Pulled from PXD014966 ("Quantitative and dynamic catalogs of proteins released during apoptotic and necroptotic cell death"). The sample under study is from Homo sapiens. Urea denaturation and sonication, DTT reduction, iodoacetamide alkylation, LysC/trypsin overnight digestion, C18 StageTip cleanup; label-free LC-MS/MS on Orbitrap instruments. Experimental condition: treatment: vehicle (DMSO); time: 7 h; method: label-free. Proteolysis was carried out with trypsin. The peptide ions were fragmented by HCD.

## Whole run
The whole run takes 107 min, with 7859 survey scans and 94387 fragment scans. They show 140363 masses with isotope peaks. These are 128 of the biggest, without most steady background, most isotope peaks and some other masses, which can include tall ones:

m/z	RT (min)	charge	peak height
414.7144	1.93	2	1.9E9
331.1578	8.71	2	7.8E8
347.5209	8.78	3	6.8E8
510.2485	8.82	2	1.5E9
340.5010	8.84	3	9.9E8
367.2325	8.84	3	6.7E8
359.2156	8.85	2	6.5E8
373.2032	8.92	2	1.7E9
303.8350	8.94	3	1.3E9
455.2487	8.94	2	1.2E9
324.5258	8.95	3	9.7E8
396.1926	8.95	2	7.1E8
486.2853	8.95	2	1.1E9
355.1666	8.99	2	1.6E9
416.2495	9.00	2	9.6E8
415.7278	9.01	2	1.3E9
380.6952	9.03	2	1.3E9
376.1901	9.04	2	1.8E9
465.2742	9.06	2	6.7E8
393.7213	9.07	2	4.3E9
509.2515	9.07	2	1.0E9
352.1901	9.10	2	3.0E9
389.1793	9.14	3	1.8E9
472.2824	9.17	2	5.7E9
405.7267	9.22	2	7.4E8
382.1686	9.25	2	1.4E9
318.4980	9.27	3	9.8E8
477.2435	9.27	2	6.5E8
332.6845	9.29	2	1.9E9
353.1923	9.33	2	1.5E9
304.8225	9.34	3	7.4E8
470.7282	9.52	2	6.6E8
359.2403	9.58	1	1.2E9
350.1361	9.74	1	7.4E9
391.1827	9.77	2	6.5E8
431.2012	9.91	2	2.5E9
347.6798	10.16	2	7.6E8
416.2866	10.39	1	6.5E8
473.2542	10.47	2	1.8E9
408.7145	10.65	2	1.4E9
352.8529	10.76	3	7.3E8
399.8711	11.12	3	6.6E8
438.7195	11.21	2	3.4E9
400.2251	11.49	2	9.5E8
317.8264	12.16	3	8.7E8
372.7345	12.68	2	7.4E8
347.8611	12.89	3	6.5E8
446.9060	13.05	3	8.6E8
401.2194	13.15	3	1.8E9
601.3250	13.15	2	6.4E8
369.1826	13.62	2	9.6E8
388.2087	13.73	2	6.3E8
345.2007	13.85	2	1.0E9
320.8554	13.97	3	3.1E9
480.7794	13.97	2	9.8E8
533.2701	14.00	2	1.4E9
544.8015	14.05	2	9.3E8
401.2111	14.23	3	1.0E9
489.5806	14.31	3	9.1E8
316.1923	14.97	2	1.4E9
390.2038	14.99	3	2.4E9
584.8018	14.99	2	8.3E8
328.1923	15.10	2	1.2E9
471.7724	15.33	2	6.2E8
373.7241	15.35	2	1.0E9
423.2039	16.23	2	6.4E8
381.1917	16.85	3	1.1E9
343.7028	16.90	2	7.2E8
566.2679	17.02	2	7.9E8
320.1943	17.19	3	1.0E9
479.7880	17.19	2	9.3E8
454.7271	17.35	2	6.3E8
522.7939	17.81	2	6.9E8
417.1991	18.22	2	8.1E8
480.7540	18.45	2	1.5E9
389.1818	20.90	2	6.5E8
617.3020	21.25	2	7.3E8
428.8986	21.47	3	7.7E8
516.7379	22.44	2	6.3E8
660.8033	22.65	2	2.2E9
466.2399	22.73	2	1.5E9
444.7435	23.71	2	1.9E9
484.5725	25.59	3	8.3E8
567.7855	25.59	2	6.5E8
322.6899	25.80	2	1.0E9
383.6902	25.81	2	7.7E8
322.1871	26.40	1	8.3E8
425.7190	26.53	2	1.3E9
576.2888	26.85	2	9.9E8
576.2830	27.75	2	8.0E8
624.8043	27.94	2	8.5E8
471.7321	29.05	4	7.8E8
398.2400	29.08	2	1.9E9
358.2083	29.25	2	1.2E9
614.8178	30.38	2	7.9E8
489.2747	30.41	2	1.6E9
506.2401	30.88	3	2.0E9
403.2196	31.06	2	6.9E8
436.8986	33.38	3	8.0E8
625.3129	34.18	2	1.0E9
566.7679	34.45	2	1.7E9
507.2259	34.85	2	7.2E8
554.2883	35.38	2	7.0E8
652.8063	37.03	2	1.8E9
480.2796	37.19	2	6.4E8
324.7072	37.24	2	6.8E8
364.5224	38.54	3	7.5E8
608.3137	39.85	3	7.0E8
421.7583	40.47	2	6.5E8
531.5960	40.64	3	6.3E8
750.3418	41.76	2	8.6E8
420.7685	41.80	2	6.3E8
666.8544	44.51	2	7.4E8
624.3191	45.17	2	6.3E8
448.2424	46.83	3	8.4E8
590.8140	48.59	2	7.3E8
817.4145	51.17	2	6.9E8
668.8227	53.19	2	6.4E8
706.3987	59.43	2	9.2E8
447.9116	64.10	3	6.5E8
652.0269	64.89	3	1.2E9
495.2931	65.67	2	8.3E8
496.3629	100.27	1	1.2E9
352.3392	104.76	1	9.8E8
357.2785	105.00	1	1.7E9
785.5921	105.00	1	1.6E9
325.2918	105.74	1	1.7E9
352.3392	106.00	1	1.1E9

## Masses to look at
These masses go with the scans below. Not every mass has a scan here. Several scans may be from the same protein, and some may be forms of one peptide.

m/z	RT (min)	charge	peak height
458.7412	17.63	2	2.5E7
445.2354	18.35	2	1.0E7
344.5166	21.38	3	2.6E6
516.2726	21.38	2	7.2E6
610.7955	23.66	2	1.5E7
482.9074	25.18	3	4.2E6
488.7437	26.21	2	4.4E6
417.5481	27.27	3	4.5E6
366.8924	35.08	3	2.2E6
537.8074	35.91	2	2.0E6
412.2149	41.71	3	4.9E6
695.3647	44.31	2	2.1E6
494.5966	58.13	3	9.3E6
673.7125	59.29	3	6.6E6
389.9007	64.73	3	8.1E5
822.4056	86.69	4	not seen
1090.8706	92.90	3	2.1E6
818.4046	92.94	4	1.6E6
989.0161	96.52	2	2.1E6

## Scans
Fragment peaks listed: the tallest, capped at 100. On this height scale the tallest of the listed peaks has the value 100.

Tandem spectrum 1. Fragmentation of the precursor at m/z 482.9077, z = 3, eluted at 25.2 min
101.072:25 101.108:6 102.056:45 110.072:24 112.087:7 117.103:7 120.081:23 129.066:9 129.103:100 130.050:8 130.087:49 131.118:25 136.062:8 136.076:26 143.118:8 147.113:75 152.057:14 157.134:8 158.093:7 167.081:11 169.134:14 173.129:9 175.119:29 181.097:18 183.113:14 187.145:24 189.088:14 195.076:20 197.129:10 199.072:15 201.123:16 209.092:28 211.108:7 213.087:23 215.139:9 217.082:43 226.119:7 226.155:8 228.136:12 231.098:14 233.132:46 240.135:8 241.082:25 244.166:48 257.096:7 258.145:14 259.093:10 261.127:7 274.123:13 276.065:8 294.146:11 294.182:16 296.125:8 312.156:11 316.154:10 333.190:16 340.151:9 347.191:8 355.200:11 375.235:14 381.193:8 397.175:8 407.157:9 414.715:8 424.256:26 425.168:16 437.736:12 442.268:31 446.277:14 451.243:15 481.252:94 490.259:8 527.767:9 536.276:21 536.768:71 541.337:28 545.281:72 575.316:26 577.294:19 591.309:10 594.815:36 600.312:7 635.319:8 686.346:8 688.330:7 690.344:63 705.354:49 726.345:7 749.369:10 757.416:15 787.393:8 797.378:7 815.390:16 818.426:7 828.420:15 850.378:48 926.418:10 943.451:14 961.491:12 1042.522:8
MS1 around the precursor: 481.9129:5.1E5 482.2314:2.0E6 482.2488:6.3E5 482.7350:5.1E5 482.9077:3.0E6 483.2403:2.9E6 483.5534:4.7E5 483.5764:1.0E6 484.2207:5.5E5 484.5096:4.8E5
Fragment assignments:
immonium Q	101.072
immonium K	101.108
a1	102.056
immonium R-NH3	112.087
y1-H2O	129.103
y1-NH3	130.087
y1	147.113
a2	231.098
b2-H2O	241.082
y2-H2O	258.145
b2	259.093
b3-H2O	340.151
y3	347.191
y6^2	381.193
y7^2	437.736
y8^2	481.252
y9-H2O^2	536.276
y9-NH3^2	536.768
y9^2	545.281
y10^2	594.815
y8	961.491
Top hit: EEVQSLREEAEK
Match confidence: 99%
From: Nuclear mitotic apparatus protein 1 (NUMA1, Q14980)
Further peaks fit a co-eluting peptide: M[+15.9949]INTDLSR, 2+, precursor 483.24. Ions: y1 175.119, b2 261.127, y3 375.235, y4 490.259, y5 591.309, y6 705.354

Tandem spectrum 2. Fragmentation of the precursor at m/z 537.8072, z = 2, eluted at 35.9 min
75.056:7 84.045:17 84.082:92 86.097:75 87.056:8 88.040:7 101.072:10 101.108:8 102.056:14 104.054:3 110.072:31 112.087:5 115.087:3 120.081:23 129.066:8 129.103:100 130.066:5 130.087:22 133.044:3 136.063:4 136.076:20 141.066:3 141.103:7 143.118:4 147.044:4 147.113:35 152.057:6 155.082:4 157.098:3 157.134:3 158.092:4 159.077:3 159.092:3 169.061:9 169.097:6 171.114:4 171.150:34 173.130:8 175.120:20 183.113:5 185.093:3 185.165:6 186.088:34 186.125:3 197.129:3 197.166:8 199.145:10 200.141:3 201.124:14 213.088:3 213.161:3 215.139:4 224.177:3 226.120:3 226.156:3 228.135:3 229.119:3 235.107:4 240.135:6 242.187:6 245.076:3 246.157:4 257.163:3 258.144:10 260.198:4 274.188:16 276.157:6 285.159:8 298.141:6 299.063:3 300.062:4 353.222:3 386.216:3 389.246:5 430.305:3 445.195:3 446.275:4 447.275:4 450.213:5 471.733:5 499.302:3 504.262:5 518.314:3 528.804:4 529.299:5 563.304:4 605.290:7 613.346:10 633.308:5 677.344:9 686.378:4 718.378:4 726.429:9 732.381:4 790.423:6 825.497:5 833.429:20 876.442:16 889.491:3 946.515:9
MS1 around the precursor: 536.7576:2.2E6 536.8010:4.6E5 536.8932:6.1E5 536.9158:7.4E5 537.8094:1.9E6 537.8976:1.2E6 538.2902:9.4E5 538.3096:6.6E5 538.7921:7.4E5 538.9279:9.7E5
Fragment assignments:
immonium E-H2O	84.045
immonium K-NH3	84.082
immonium L/I	86.097
immonium D	88.040
a1	101.108
immonium E	102.056
y1-H2O	129.103
y1-NH3	130.087
y1	147.113
b2-H2O	224.177
b2	242.187
y2-H2O	258.144
y2	276.157
y3	389.246
int TVED	445.195
prec-H2O^2	528.804
prec-NH3^2	529.299
y5	633.308
b6	686.378
y6	732.381
y7	833.429
y8	946.515
Top hit: KLTVEDLEK
Match confidence: 99%
From: Microtubule-associated protein RP/EB family member 1 (MAPRE1, Q15691)

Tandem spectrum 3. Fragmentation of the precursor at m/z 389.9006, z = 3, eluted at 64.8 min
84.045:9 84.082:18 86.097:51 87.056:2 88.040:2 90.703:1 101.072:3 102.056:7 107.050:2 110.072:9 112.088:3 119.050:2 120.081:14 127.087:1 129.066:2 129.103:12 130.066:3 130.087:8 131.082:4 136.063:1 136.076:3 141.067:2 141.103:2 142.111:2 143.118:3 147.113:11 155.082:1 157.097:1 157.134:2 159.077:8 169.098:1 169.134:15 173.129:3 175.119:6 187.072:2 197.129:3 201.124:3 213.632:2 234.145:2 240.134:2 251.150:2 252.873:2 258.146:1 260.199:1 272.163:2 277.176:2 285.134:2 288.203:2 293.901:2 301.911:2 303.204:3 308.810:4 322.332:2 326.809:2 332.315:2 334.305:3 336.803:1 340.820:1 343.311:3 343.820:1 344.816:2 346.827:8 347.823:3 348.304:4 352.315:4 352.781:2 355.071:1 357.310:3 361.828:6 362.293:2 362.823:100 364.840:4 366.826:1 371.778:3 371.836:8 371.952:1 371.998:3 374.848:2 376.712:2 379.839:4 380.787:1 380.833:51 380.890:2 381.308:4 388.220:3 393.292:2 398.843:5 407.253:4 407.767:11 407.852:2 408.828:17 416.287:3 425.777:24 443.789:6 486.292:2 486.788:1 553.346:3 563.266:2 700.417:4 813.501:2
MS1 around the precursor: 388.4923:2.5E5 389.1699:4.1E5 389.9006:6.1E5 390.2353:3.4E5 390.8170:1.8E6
Fragment assignments:
immonium K-NH3	84.082
immonium L/I	86.097
immonium H	110.072
immonium F	120.081
y1-H2O	129.103
y1-NH3	130.087
y1	147.113
a2	169.134
b2	197.129
int VSA-H2O	240.134
int VSA	258.146
int SAL	272.163
y5^2	277.176
y3	303.204
b7^2	376.712
y7^2	407.253
y4	416.287
y9^2	486.292
y5	553.346
y6	700.417
y7	813.501
Top hit: PVSALFHIGVK
Match confidence: 75%
Next best: none of these (prob. 25%)
From: Inositol polyphosphate 5-phosphatase OCRL (OCRL, Q01968), if the peptide is right

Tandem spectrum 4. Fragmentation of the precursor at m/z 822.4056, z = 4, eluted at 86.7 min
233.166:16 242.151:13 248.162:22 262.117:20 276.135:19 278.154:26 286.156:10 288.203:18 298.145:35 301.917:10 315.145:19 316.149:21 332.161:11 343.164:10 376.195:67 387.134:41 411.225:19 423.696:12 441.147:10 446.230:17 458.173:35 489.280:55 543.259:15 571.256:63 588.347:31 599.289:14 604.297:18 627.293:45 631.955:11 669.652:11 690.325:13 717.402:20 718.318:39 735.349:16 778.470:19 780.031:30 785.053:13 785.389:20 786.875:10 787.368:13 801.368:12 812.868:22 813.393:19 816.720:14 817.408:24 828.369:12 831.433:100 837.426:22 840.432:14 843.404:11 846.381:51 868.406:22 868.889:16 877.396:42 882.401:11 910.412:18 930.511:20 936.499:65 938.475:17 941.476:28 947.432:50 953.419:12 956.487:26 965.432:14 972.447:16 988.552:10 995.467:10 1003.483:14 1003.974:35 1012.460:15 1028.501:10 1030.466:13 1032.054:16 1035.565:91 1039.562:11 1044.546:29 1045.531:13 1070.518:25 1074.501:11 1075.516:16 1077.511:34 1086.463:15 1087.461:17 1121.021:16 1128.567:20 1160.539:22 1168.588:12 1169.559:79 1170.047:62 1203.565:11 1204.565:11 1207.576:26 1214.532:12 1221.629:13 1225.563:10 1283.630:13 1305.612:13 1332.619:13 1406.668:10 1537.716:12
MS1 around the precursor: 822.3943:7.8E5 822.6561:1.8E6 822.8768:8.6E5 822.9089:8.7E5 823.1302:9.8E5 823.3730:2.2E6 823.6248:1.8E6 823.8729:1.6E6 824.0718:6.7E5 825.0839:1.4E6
Fragment assignments:
b3	343.164
y3	376.195
y4	489.280
y5	588.347
b5	627.293
y6	717.402
b15-H2O^2	817.408
y7	831.433
b7	837.426
y17-NH3^2	910.412
y8	930.511
b8	936.499
b9	1035.565
y9	1044.546
b21-H2O^2	1170.047
b10	1221.629
y11	1305.612
y12	1406.668
Top hit: LNDHFPLVVWQTGSGTQTNM[+15.9949]NVNEVISNR
Match confidence: 99%
From: Fumarate hydratase, mitochondrial (FH, P07954)

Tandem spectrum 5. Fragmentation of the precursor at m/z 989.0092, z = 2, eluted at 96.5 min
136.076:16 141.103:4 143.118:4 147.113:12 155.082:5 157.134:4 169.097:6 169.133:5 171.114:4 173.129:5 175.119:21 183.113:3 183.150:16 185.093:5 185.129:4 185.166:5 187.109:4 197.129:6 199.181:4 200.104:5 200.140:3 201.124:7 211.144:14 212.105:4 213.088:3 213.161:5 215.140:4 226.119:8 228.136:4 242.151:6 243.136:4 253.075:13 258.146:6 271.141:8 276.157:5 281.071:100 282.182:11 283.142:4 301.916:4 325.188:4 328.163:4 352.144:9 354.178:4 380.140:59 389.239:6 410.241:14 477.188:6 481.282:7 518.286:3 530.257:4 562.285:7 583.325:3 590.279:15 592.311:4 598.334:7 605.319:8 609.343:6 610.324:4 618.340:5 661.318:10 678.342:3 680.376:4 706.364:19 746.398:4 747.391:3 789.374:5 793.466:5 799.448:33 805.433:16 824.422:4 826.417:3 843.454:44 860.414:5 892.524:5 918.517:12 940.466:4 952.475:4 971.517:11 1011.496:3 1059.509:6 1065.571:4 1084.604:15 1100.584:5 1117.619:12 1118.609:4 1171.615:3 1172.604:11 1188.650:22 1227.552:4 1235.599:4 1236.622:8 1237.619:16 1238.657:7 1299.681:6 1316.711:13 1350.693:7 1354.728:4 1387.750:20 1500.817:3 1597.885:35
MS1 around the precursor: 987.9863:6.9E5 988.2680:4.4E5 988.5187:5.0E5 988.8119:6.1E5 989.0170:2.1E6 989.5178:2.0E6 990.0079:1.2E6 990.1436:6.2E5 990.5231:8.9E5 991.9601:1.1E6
Fragment assignments:
y1	147.113
int LA-CO	157.134
int VP-CO	169.133
int VT-CO	173.129
int VT-H2O	183.113
int PL-CO	183.150
int LA	185.129
int LV-CO	185.166
int VP	197.129
int AQ	200.104
int VT	201.124
int PL	211.144
int LV	213.161
int EL-CO	215.140
int EL	243.136
a2	253.075
y2-H2O	258.146
int AQA	271.141
y2	276.157
b2	281.071
int PLA	282.182
int QAQ	328.163
a3	352.144
b3	380.140
y3	389.239
int PLAQ	410.241
b4	477.188
int PLAQA	481.282
y4	518.286
b10^2	530.257
a5	562.285
b5	590.279
y5	605.319
b6	661.318
b13-NH3^2	678.342
y6	706.364
b7	789.374
y15^2	799.448
y7	805.433
b8	860.414
y8	918.517
b10	1059.509
y10-NH3	1100.584
y10	1117.619
y11-NH3	1171.615
b11	1172.604
y11	1188.650
y12-NH3	1299.681
y12	1316.711
y13	1387.750
y15	1597.885
Top hit: C[+39.9949]HVPLAQAQALVTSELEK
Match confidence: 75%
Next best: none of these (prob. 25%)
From: Protein FAM136A (FAM136A, Q96C01), if the peptide is right

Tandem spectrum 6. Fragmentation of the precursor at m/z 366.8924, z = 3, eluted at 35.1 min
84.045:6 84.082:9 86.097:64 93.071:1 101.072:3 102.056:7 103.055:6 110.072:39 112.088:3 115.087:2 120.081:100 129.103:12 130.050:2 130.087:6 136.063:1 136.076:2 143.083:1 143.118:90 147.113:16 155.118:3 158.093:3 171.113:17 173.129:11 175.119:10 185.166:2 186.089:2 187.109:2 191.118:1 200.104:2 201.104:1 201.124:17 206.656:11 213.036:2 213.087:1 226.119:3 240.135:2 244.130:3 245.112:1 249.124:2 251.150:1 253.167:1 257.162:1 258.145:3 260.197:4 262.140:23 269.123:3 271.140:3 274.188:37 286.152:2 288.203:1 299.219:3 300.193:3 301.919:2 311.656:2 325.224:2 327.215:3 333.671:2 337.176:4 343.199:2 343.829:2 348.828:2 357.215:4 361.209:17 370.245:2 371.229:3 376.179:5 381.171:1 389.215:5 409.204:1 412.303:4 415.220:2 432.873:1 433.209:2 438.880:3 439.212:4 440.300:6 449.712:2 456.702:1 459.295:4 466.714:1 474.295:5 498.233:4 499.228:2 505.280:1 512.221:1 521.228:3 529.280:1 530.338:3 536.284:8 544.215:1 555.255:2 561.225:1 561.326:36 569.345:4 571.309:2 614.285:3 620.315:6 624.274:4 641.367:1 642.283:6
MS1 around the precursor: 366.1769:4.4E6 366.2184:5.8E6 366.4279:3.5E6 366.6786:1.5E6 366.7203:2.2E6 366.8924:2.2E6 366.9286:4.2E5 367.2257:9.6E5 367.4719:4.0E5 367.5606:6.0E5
Fragment assignments:
immonium E-H2O	84.045
immonium K-NH3	84.082
immonium L/I	86.097
immonium Q	101.072
immonium E	102.056
immonium R-NH3	112.088
y1-H2O	129.103
y1-NH3	130.087
y1	147.113
b2-NH3	253.167
y2	260.197
a3	299.219
b3	327.215
y3-H2O	370.245
y3-NH3	371.229
a4	412.303
b4	440.300
y4	459.295
y5	530.338
b5	569.345
y6-H2O	641.367
Top hit: LRGLEAAQIK
Match confidence: 99%
From: Nuclear mitotic apparatus protein 1 (NUMA1, Q14980)

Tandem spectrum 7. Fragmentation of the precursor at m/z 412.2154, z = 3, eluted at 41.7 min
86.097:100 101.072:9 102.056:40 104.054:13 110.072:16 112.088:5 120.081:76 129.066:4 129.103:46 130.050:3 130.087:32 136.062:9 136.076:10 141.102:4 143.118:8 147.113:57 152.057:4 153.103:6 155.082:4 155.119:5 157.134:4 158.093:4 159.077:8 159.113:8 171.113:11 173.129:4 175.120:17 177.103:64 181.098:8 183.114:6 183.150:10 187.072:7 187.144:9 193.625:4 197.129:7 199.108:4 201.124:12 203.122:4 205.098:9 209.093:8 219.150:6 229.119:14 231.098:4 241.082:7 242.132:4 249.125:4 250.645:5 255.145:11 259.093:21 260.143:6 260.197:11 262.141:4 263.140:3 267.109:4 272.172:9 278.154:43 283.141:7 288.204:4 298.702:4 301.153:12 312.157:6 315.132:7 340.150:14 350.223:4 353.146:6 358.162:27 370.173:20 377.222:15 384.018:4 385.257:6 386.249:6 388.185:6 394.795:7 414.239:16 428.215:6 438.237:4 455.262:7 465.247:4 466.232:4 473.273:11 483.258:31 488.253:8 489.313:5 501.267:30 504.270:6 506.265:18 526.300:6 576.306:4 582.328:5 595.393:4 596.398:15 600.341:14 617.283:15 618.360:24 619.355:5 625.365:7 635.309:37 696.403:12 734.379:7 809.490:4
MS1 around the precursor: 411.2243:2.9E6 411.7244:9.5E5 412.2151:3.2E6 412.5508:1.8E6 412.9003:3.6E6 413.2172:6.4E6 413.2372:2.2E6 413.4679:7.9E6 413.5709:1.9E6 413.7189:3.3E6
Fragment assignments:
immonium L/I	86.097
immonium E	102.056
immonium M	104.054
y1-H2O	129.103
y1-NH3	130.087
y1	147.113
b4-NH3^2	199.108
b5-H2O^2	242.132
y2-H2O	260.143
y2	278.154
b3-H2O	283.141
b3	301.153
int VEE-H2O	340.150
int VEE	358.162
y3	377.222
b4	414.239
a5	473.273
b5-H2O	483.258
y4-H2O	488.253
b5	501.267
y4	506.265
b6-H2O	582.328
b6	600.341
y5	635.309
y6	734.379
Top hit: KGDLSVEEVMK
Match confidence: 99%
From: Uncharacterized protein KIAA1143 (KIAA1143, Q96AT1)

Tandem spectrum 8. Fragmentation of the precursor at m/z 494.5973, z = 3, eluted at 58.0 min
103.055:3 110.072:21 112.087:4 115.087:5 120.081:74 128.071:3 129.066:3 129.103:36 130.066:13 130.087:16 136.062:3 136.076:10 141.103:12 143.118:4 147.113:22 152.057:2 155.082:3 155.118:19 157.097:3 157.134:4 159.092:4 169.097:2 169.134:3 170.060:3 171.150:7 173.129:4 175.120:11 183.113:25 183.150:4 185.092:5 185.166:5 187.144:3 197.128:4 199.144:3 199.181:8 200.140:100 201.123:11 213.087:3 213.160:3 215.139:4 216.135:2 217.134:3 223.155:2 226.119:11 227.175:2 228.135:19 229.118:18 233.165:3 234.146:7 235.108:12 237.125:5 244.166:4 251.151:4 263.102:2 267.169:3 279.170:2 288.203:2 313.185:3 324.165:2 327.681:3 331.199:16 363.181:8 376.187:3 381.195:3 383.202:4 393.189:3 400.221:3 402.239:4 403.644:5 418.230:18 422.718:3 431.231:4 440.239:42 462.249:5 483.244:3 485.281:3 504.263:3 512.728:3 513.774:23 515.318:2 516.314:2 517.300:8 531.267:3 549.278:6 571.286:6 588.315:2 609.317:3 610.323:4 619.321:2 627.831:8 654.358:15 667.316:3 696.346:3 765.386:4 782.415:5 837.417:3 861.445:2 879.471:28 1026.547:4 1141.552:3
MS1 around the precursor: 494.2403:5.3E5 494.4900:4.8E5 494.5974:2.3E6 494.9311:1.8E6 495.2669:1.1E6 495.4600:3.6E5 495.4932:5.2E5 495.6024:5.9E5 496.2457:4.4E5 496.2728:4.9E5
Fragment assignments:
immonium H	110.072
immonium F	120.081
y1-H2O	129.103
y1-NH3	130.087
y1	147.113
y3-H2O^2	157.097
int SP	185.092
int IL-CO	199.181
a2	200.140
int LD-CO	201.123
y2-H2O	216.135
int PQ	226.119
int IL	227.175
b2	228.135
int LD	229.118
y2	234.146
int DF-CO	235.108
int DF	263.102
y3-H2O	313.185
int HVS	324.165
y6^2	327.681
y3	331.199
int PQH	363.181
int LDF	376.187
y10^3	381.195
y7-NH3^2	383.202
y4-H2O	400.221
y4	418.230
y8-H2O^2	431.231
y8^2	440.239
int PQHV	462.249
b8^2	483.244
y9^2	513.774
y5	517.300
int PQHVS	549.278
y10^2	571.286
y11-NH3^2	619.321
y11^2	627.831
y6	654.358
y7-NH3	765.386
y7	782.415
y8	879.471
y9	1026.547
Top hit: NILDFPQHVSPSK
Match confidence: 99%
From: Thimet oligopeptidase (THOP1, P52888)

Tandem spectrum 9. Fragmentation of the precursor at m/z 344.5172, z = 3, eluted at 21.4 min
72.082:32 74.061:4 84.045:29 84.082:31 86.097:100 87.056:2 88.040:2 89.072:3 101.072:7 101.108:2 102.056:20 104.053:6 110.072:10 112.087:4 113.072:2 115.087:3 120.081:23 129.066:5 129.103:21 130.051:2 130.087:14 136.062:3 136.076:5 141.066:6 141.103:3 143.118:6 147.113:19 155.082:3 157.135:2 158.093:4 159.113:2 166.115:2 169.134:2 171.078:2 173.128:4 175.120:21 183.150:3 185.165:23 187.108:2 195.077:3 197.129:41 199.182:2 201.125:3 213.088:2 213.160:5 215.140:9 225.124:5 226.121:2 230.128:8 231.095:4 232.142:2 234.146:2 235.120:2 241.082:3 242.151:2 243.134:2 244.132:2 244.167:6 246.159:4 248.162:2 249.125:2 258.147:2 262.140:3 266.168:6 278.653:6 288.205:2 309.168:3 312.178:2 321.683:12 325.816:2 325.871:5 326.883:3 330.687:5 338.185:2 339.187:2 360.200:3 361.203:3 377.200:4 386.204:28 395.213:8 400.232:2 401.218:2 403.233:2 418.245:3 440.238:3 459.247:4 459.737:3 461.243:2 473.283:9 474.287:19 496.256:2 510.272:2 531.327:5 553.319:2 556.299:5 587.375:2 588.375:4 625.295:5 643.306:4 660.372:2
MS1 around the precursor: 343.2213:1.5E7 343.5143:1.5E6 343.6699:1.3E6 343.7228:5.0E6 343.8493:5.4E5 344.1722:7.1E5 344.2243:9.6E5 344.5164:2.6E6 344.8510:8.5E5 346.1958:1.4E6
Fragment assignments:
y1^2	74.061
immonium E-H2O	84.045
immonium K-NH3	84.082
immonium L/I	86.097
immonium D	88.040
immonium K	101.108
a1	102.056
immonium R-NH3	112.087
y1-H2O	129.103
y1-NH3	130.087
y1	147.113
a2	215.140
b2-H2O	225.124
b2	243.134
y2-H2O	244.132
y2	262.140
y4^2	266.168
y5-H2O^2	321.683
y5^2	330.687
b6-NH3^2	377.200
y6-H2O^2	386.204
y6^2	395.213
y3-H2O	400.232
y3-NH3	401.218
y3	418.245
y4	531.327
y5	660.372
Top hit: ELEELRDK
Match confidence: 99%
From: Nuclear mitotic apparatus protein 1 (NUMA1, Q14980)

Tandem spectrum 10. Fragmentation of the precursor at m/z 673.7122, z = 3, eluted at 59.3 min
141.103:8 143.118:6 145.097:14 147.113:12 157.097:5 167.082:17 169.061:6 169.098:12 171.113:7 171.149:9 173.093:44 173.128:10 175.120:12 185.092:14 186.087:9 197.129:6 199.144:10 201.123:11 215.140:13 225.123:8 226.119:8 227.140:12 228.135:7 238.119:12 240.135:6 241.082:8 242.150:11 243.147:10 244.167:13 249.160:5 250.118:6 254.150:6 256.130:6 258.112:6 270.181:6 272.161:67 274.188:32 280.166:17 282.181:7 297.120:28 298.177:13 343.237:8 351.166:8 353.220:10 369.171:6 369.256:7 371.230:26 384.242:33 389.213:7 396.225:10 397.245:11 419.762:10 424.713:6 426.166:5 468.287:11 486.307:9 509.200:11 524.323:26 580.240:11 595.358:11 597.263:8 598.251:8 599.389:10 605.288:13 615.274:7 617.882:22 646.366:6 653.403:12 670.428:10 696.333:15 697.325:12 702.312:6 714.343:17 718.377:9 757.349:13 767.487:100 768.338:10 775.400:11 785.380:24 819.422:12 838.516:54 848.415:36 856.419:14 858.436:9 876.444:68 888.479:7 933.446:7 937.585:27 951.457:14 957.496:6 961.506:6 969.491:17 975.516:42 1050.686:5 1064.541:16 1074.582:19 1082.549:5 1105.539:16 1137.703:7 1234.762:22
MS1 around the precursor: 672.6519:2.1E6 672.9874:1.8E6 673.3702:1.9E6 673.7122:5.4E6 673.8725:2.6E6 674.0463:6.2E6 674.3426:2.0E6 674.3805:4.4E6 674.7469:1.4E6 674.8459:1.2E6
Fragment assignments:
y1	147.113
b2-NH3	169.061
b2	186.087
y2-NH3	227.140
int APS-H2O	238.119
int APA	240.135
int AVA	242.150
y2	244.167
int APS	256.130
int PSL-H2O	280.166
int PAL	282.181
b3-NH3	297.120
int PSL	298.177
int APAL	353.220
y7^2	384.242
int PALN	396.225
int PSLV	397.245
y8^2	419.762
b4-NH3	426.166
y4	486.307
int PALNK	524.323
b6-H2O	597.263
b6-NH3	598.251
y5	599.389
b6	615.274
y12^2	617.882
y13^2	653.403
y6	670.428
b7-H2O	696.333
b7-NH3	697.325
b7	714.343
y7	767.487
b8	785.380
y8	838.516
y9	937.585
b10-H2O	951.457
b11-H2O	1064.541
b11	1082.549
y11	1137.703
y12	1234.762
Top hit: QGQETAVAPSLVAPALNKPK
Match confidence: 99%
From: Microtubule-associated protein RP/EB family member 1 (MAPRE1, Q15691)
Further peaks fit a co-eluting peptide: TAVVVGTITDDVR, 2+, precursor 673.37. Ions: b2 173.093, y1 175.120, b3 272.161, y2 274.188, b4 371.230, y3 389.213, y5 605.288, y6 718.377, y7 819.422, y8 876.444, y9 975.516, y10 1074.582

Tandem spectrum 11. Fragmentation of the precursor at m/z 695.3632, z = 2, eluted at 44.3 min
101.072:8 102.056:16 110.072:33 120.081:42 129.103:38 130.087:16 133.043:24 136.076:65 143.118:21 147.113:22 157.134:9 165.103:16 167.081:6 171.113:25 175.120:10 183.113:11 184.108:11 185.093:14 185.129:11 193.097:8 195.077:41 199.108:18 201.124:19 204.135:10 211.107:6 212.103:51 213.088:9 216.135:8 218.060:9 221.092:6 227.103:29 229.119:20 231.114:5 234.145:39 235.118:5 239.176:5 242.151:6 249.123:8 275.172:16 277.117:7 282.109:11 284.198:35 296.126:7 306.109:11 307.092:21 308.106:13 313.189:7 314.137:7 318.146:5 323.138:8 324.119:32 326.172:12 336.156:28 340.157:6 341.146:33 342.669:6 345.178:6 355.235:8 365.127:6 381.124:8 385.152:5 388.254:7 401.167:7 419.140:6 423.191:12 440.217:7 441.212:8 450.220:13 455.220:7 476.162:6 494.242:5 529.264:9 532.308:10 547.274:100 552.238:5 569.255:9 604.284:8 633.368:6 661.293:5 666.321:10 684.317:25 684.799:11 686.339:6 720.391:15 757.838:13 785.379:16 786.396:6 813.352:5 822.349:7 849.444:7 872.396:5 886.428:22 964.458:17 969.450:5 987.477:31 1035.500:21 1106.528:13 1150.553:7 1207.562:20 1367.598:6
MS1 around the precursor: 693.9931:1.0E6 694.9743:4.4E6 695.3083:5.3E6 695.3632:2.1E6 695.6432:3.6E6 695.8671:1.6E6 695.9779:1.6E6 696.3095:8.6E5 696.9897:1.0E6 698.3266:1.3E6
Fragment assignments:
immonium H	110.072
immonium F	120.081
y1-H2O	129.103
y1-NH3	130.087
immonium Y	136.076
a2	143.118
y1	147.113
b2	171.113
b3	284.198
b4	355.235
y8	964.458
y9	1035.500
y10	1106.528
Top hit: AVLAAASPYFHDK
Match confidence: 45%
Next best: none of these (prob. 55%)
From: Zinc finger and BTB domain-containing protein 9 (ZBTB9, Q96C00), if the peptide is right
Further peaks fit a co-eluting peptide: NPEVEFC[+57.0215]GYTTTHPSESK, 3+, precursor 694.97. Ions: b2 212.103, y2 234.145, b3 341.146, b4 440.217, y4 450.220, y5 547.274, b5 569.255, y7 785.379, y8 886.428, y9 987.477, y11 1207.562, y12 1367.598

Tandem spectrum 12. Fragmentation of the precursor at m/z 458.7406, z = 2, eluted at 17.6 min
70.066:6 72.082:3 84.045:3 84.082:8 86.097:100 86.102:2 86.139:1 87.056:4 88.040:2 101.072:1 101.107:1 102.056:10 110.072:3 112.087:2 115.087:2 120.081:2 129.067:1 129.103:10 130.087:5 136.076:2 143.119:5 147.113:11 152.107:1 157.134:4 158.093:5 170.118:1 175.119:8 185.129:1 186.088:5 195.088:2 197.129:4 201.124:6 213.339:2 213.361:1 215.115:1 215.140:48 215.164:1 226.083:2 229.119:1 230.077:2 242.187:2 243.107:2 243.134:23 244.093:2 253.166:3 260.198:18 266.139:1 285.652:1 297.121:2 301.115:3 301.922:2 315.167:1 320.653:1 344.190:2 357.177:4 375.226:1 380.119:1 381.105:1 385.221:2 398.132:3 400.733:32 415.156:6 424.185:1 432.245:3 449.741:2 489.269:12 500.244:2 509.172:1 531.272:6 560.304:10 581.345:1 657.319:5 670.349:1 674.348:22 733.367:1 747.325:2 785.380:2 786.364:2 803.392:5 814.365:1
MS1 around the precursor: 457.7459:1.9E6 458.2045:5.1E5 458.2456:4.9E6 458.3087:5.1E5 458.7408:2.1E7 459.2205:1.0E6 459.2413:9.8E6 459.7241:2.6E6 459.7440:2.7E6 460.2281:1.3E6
Fragment assignments:
immonium E-H2O	84.045
immonium K-NH3	84.082
immonium L/I	86.097
immonium N	87.056
immonium D	88.040
int AG-CO	101.072
immonium K	101.107
immonium E	102.056
int AG	129.067
y1-H2O	129.103
y1-NH3	130.087
y1	147.113
int NA-CO	158.093
int NA	186.088
int DL-CO	201.124
a2	215.140
int EN-H2O	226.083
int DL	229.119
int GGD	230.077
y2-H2O	242.187
int NAG	243.107
b2	243.134
int EN	244.093
y2	260.198
int AGGD	301.115
b3	357.177
y3	375.226
y4	432.245
prec-H2O^2	449.741
y5	489.269
y6	560.304
y7-NH3	657.319
y7	674.348
y8-H2O	785.380
y8-NH3	786.364
y8	803.392
Top hit: LENAGGDLK
Match confidence: 99%
From: GMP synthase [glutamine-hydrolyzing] (GMPS, P49915)

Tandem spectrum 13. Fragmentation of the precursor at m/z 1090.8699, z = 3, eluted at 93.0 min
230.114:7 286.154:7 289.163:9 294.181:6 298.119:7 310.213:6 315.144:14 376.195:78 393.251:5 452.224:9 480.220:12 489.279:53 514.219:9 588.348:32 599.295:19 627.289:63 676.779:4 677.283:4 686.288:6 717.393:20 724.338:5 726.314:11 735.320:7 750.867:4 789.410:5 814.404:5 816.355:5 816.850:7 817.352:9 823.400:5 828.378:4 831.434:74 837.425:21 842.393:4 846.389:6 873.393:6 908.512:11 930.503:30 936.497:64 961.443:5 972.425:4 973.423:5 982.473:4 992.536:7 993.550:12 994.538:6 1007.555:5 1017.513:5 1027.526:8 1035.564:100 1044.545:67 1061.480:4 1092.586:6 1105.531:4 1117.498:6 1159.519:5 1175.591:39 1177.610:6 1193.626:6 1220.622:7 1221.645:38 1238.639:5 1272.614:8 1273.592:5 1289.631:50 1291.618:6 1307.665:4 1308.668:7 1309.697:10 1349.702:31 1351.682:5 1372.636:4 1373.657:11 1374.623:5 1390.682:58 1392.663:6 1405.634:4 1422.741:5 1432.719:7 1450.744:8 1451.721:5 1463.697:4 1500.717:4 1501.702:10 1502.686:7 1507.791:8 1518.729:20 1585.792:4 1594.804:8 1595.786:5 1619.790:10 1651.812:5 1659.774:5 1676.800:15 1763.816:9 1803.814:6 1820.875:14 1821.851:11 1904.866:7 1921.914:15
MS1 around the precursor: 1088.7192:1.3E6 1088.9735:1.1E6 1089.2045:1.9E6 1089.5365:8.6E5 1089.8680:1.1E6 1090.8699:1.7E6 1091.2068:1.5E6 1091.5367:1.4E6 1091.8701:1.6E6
Compared with scan 4, this peptide measures about 16.01 Da lighter. Recurring here: that scan's b10, y3, y4, y5, y6, y7, y8 and y9. Moved by the same mass: that scan's y11 to 1289.631, y12 to 1390.682.
Fragment assignments:
int QT	230.114
int VW	286.154
y2	289.163
int PLV	310.213
int WQ	315.144
y3	376.195
a4	452.224
b4	480.220
y4	489.279
y5	588.348
a5	599.295
b5	627.289
y6	717.393
b6	724.338
y13-H2O^2	750.867
y7-NH3	814.404
y7	831.434
b7	837.425
y8	930.503
b8	936.497
y18^2	961.443
b18-H2O^2	982.473
y9-NH3	1027.526
b9	1035.564
y9	1044.545
b20-NH3^2	1105.531
y10	1175.591
b10	1221.645
y11-NH3	1272.614
y11	1289.631
b11	1349.702
y12-NH3	1373.657
y12	1390.682
b12-H2O	1432.719
b12	1450.744
y13-H2O	1500.717
y13-NH3	1501.702
b13	1507.791
y13	1518.729
b14	1594.804
y14	1619.790
b15	1651.812
y15-NH3	1659.774
y15	1676.800
y16	1763.816
y17-NH3	1803.814
y17	1820.875
y18-NH3	1904.866
y18	1921.914
Top hit: LNDHFPLVVWQTGSGTQTNMNVNEVISNR
Match confidence: 99%
From: Fumarate hydratase, mitochondrial (FH, P07954)

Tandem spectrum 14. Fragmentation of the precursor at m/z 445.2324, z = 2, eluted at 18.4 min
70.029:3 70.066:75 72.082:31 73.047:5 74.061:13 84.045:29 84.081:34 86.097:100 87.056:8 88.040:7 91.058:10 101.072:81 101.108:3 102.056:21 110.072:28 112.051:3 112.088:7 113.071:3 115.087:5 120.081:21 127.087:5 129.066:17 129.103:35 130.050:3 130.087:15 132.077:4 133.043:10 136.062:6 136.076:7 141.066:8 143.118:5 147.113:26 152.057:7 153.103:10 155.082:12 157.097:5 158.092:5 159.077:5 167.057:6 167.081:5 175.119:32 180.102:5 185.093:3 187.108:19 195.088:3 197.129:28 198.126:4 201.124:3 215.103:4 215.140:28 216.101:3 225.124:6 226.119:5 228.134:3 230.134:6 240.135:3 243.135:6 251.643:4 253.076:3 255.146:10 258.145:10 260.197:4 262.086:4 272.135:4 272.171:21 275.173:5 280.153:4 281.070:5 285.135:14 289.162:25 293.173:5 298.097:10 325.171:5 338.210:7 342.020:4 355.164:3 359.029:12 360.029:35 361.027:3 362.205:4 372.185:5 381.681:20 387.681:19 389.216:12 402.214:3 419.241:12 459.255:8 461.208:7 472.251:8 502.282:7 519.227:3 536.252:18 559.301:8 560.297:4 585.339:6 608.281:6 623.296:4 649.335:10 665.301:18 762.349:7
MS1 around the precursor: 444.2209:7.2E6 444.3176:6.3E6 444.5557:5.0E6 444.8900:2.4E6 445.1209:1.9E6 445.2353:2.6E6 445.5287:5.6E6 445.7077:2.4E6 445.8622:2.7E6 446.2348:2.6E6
Fragment assignments: no assignments
Top hit: none found

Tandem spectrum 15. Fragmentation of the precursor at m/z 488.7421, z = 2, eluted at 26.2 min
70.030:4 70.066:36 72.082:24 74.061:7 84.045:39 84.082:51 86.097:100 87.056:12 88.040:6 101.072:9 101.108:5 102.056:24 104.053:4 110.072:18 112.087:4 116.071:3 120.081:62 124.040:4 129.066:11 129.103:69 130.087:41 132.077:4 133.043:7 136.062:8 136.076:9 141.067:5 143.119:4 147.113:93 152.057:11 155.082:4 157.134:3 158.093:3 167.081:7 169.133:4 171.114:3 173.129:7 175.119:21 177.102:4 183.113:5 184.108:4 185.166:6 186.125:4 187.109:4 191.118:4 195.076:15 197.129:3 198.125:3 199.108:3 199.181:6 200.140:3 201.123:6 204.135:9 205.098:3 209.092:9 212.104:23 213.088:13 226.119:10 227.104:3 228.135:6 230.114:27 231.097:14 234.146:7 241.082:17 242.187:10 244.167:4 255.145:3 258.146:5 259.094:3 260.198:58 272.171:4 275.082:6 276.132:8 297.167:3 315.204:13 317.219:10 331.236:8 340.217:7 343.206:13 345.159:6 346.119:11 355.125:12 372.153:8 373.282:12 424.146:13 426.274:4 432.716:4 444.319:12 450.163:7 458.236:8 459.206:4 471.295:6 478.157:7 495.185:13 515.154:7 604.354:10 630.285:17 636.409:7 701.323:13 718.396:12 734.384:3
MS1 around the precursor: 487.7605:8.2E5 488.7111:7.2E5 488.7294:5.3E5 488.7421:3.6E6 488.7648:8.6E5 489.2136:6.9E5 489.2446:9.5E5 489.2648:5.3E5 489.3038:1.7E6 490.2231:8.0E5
Fragment assignments:
immonium E-H2O	84.045
immonium K-NH3	84.082
immonium L/I	86.097
immonium N	87.056
immonium K	101.108
a1	102.056
y1-H2O	129.103
y1-NH3	130.087
immonium C(cam)	133.043
y1	147.113
a2	231.097
b2-H2O	241.082
y2-H2O	242.187
b2	259.094
y2	260.198
int C[+57.0215]AI	345.159
int NC[+57.0215]A	346.119
b3-H2O	355.125
y3	373.282
y4	444.319
int NC[+57.0215]AI	459.206
b4-H2O	515.154
y5	604.354
y6	718.396
Top hit: EENC[+57.0215]AILK
Match confidence: 99%
From: Thimet oligopeptidase (THOP1, P52888)

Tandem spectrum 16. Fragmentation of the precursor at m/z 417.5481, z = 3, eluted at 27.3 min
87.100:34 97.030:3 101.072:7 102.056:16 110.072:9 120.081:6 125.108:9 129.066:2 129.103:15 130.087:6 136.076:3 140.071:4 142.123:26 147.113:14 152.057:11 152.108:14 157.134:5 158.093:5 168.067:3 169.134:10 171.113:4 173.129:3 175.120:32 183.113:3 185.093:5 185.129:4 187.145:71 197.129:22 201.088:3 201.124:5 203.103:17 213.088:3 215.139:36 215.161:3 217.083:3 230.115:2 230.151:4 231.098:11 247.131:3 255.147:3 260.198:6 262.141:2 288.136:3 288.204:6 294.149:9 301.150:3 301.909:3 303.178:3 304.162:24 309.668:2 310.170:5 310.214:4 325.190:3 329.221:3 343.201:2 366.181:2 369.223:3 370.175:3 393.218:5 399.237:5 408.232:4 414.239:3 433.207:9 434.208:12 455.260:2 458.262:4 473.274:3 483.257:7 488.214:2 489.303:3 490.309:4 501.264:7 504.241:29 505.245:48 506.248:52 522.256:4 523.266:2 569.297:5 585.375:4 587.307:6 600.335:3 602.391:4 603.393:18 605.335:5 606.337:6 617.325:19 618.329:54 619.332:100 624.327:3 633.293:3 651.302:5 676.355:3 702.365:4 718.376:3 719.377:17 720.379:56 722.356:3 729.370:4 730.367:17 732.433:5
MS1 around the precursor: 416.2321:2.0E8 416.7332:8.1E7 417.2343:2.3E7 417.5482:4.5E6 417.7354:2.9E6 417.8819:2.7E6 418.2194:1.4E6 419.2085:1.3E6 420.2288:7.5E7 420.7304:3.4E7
Relative to scan 7, the neutral mass is about 16.00 Da heavier. Recurring here: scan 7's b3, b4, b5, b6 and y1. Shifted by that mass: that scan's y2 to 294.149, y3 to 393.218, y4 to 522.256, y5 to 651.302.
Fragment assignments:
immonium E	102.056
y1-H2O	129.103
y1-NH3	130.087
y1	147.113
y2-CH4SO	230.151
y2	294.149
b3	301.150
y3-CH4SO	329.221
y3	393.218
b4	414.239
y4-CH4SO	458.262
a5	473.274
b5-H2O	483.257
b5	501.264
y4-H2O	504.241
y4	522.256
y5-CH4SO	587.307
b6	600.335
y5-H2O	633.293
y5	651.302
b7	729.370
Top hit: KGDLSVEEVM[+15.9949]K
Match confidence: 90%
From: Uncharacterized protein KIAA1143 (KIAA1143, Q96AT1)

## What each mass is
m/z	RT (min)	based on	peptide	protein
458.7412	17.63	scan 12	LENAGGDLK	GMPS
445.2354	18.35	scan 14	not assigned	-
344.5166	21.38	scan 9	ELEELRDK	NUMA1
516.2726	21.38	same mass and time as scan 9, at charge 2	ELEELRDK	NUMA1
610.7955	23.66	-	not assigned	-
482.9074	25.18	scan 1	EEVQSLREEAEK	NUMA1
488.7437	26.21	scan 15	EENC[+57.0215]AILK	THOP1
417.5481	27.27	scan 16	KGDLSVEEVM[+15.9949]K	KIAA1143
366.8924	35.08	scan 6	LRGLEAAQIK	NUMA1
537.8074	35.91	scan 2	KLTVEDLEK	MAPRE1
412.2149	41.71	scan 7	KGDLSVEEVMK	KIAA1143
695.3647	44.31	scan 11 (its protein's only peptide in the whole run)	AVLAAASPYFHDK (only a guess)	ZBTB9, if the peptide is right (rests on one peptide)
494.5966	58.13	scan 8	NILDFPQHVSPSK	THOP1
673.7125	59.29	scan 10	QGQETAVAPSLVAPALNKPK	MAPRE1
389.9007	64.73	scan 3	PVSALFHIGVK (uncertain)	OCRL, if the peptide is right
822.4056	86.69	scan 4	LNDHFPLVVWQTGSGTQTNM[+15.9949]NVNEVISNR	FH
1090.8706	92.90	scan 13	LNDHFPLVVWQTGSGTQTNMNVNEVISNR	FH
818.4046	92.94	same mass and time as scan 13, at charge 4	LNDHFPLVVWQTGSGTQTNMNVNEVISNR	FH
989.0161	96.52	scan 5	C[+39.9949]HVPLAQAQALVTSELEK (uncertain)	FAM136A, if the peptide is right

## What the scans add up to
- Scans 1, 6 and 9: 3 peptides of Nuclear mitotic apparatus protein 1 (NUMA1, Q14980). These scans cover residues 277-284, 1069-1078 and 1292-1303 of its 2115 residues.
- Scans 2 and 10: 2 peptides of Microtubule-associated protein RP/EB family member 1 (MAPRE1, Q15691). These scans cover residues 131-150 and 204-212 of its 268 residues.
- Scans 8 and 15: 2 peptides of Thimet oligopeptidase (THOP1, P52888). These scans cover residues 80-92 and 250-257 of its 689 residues.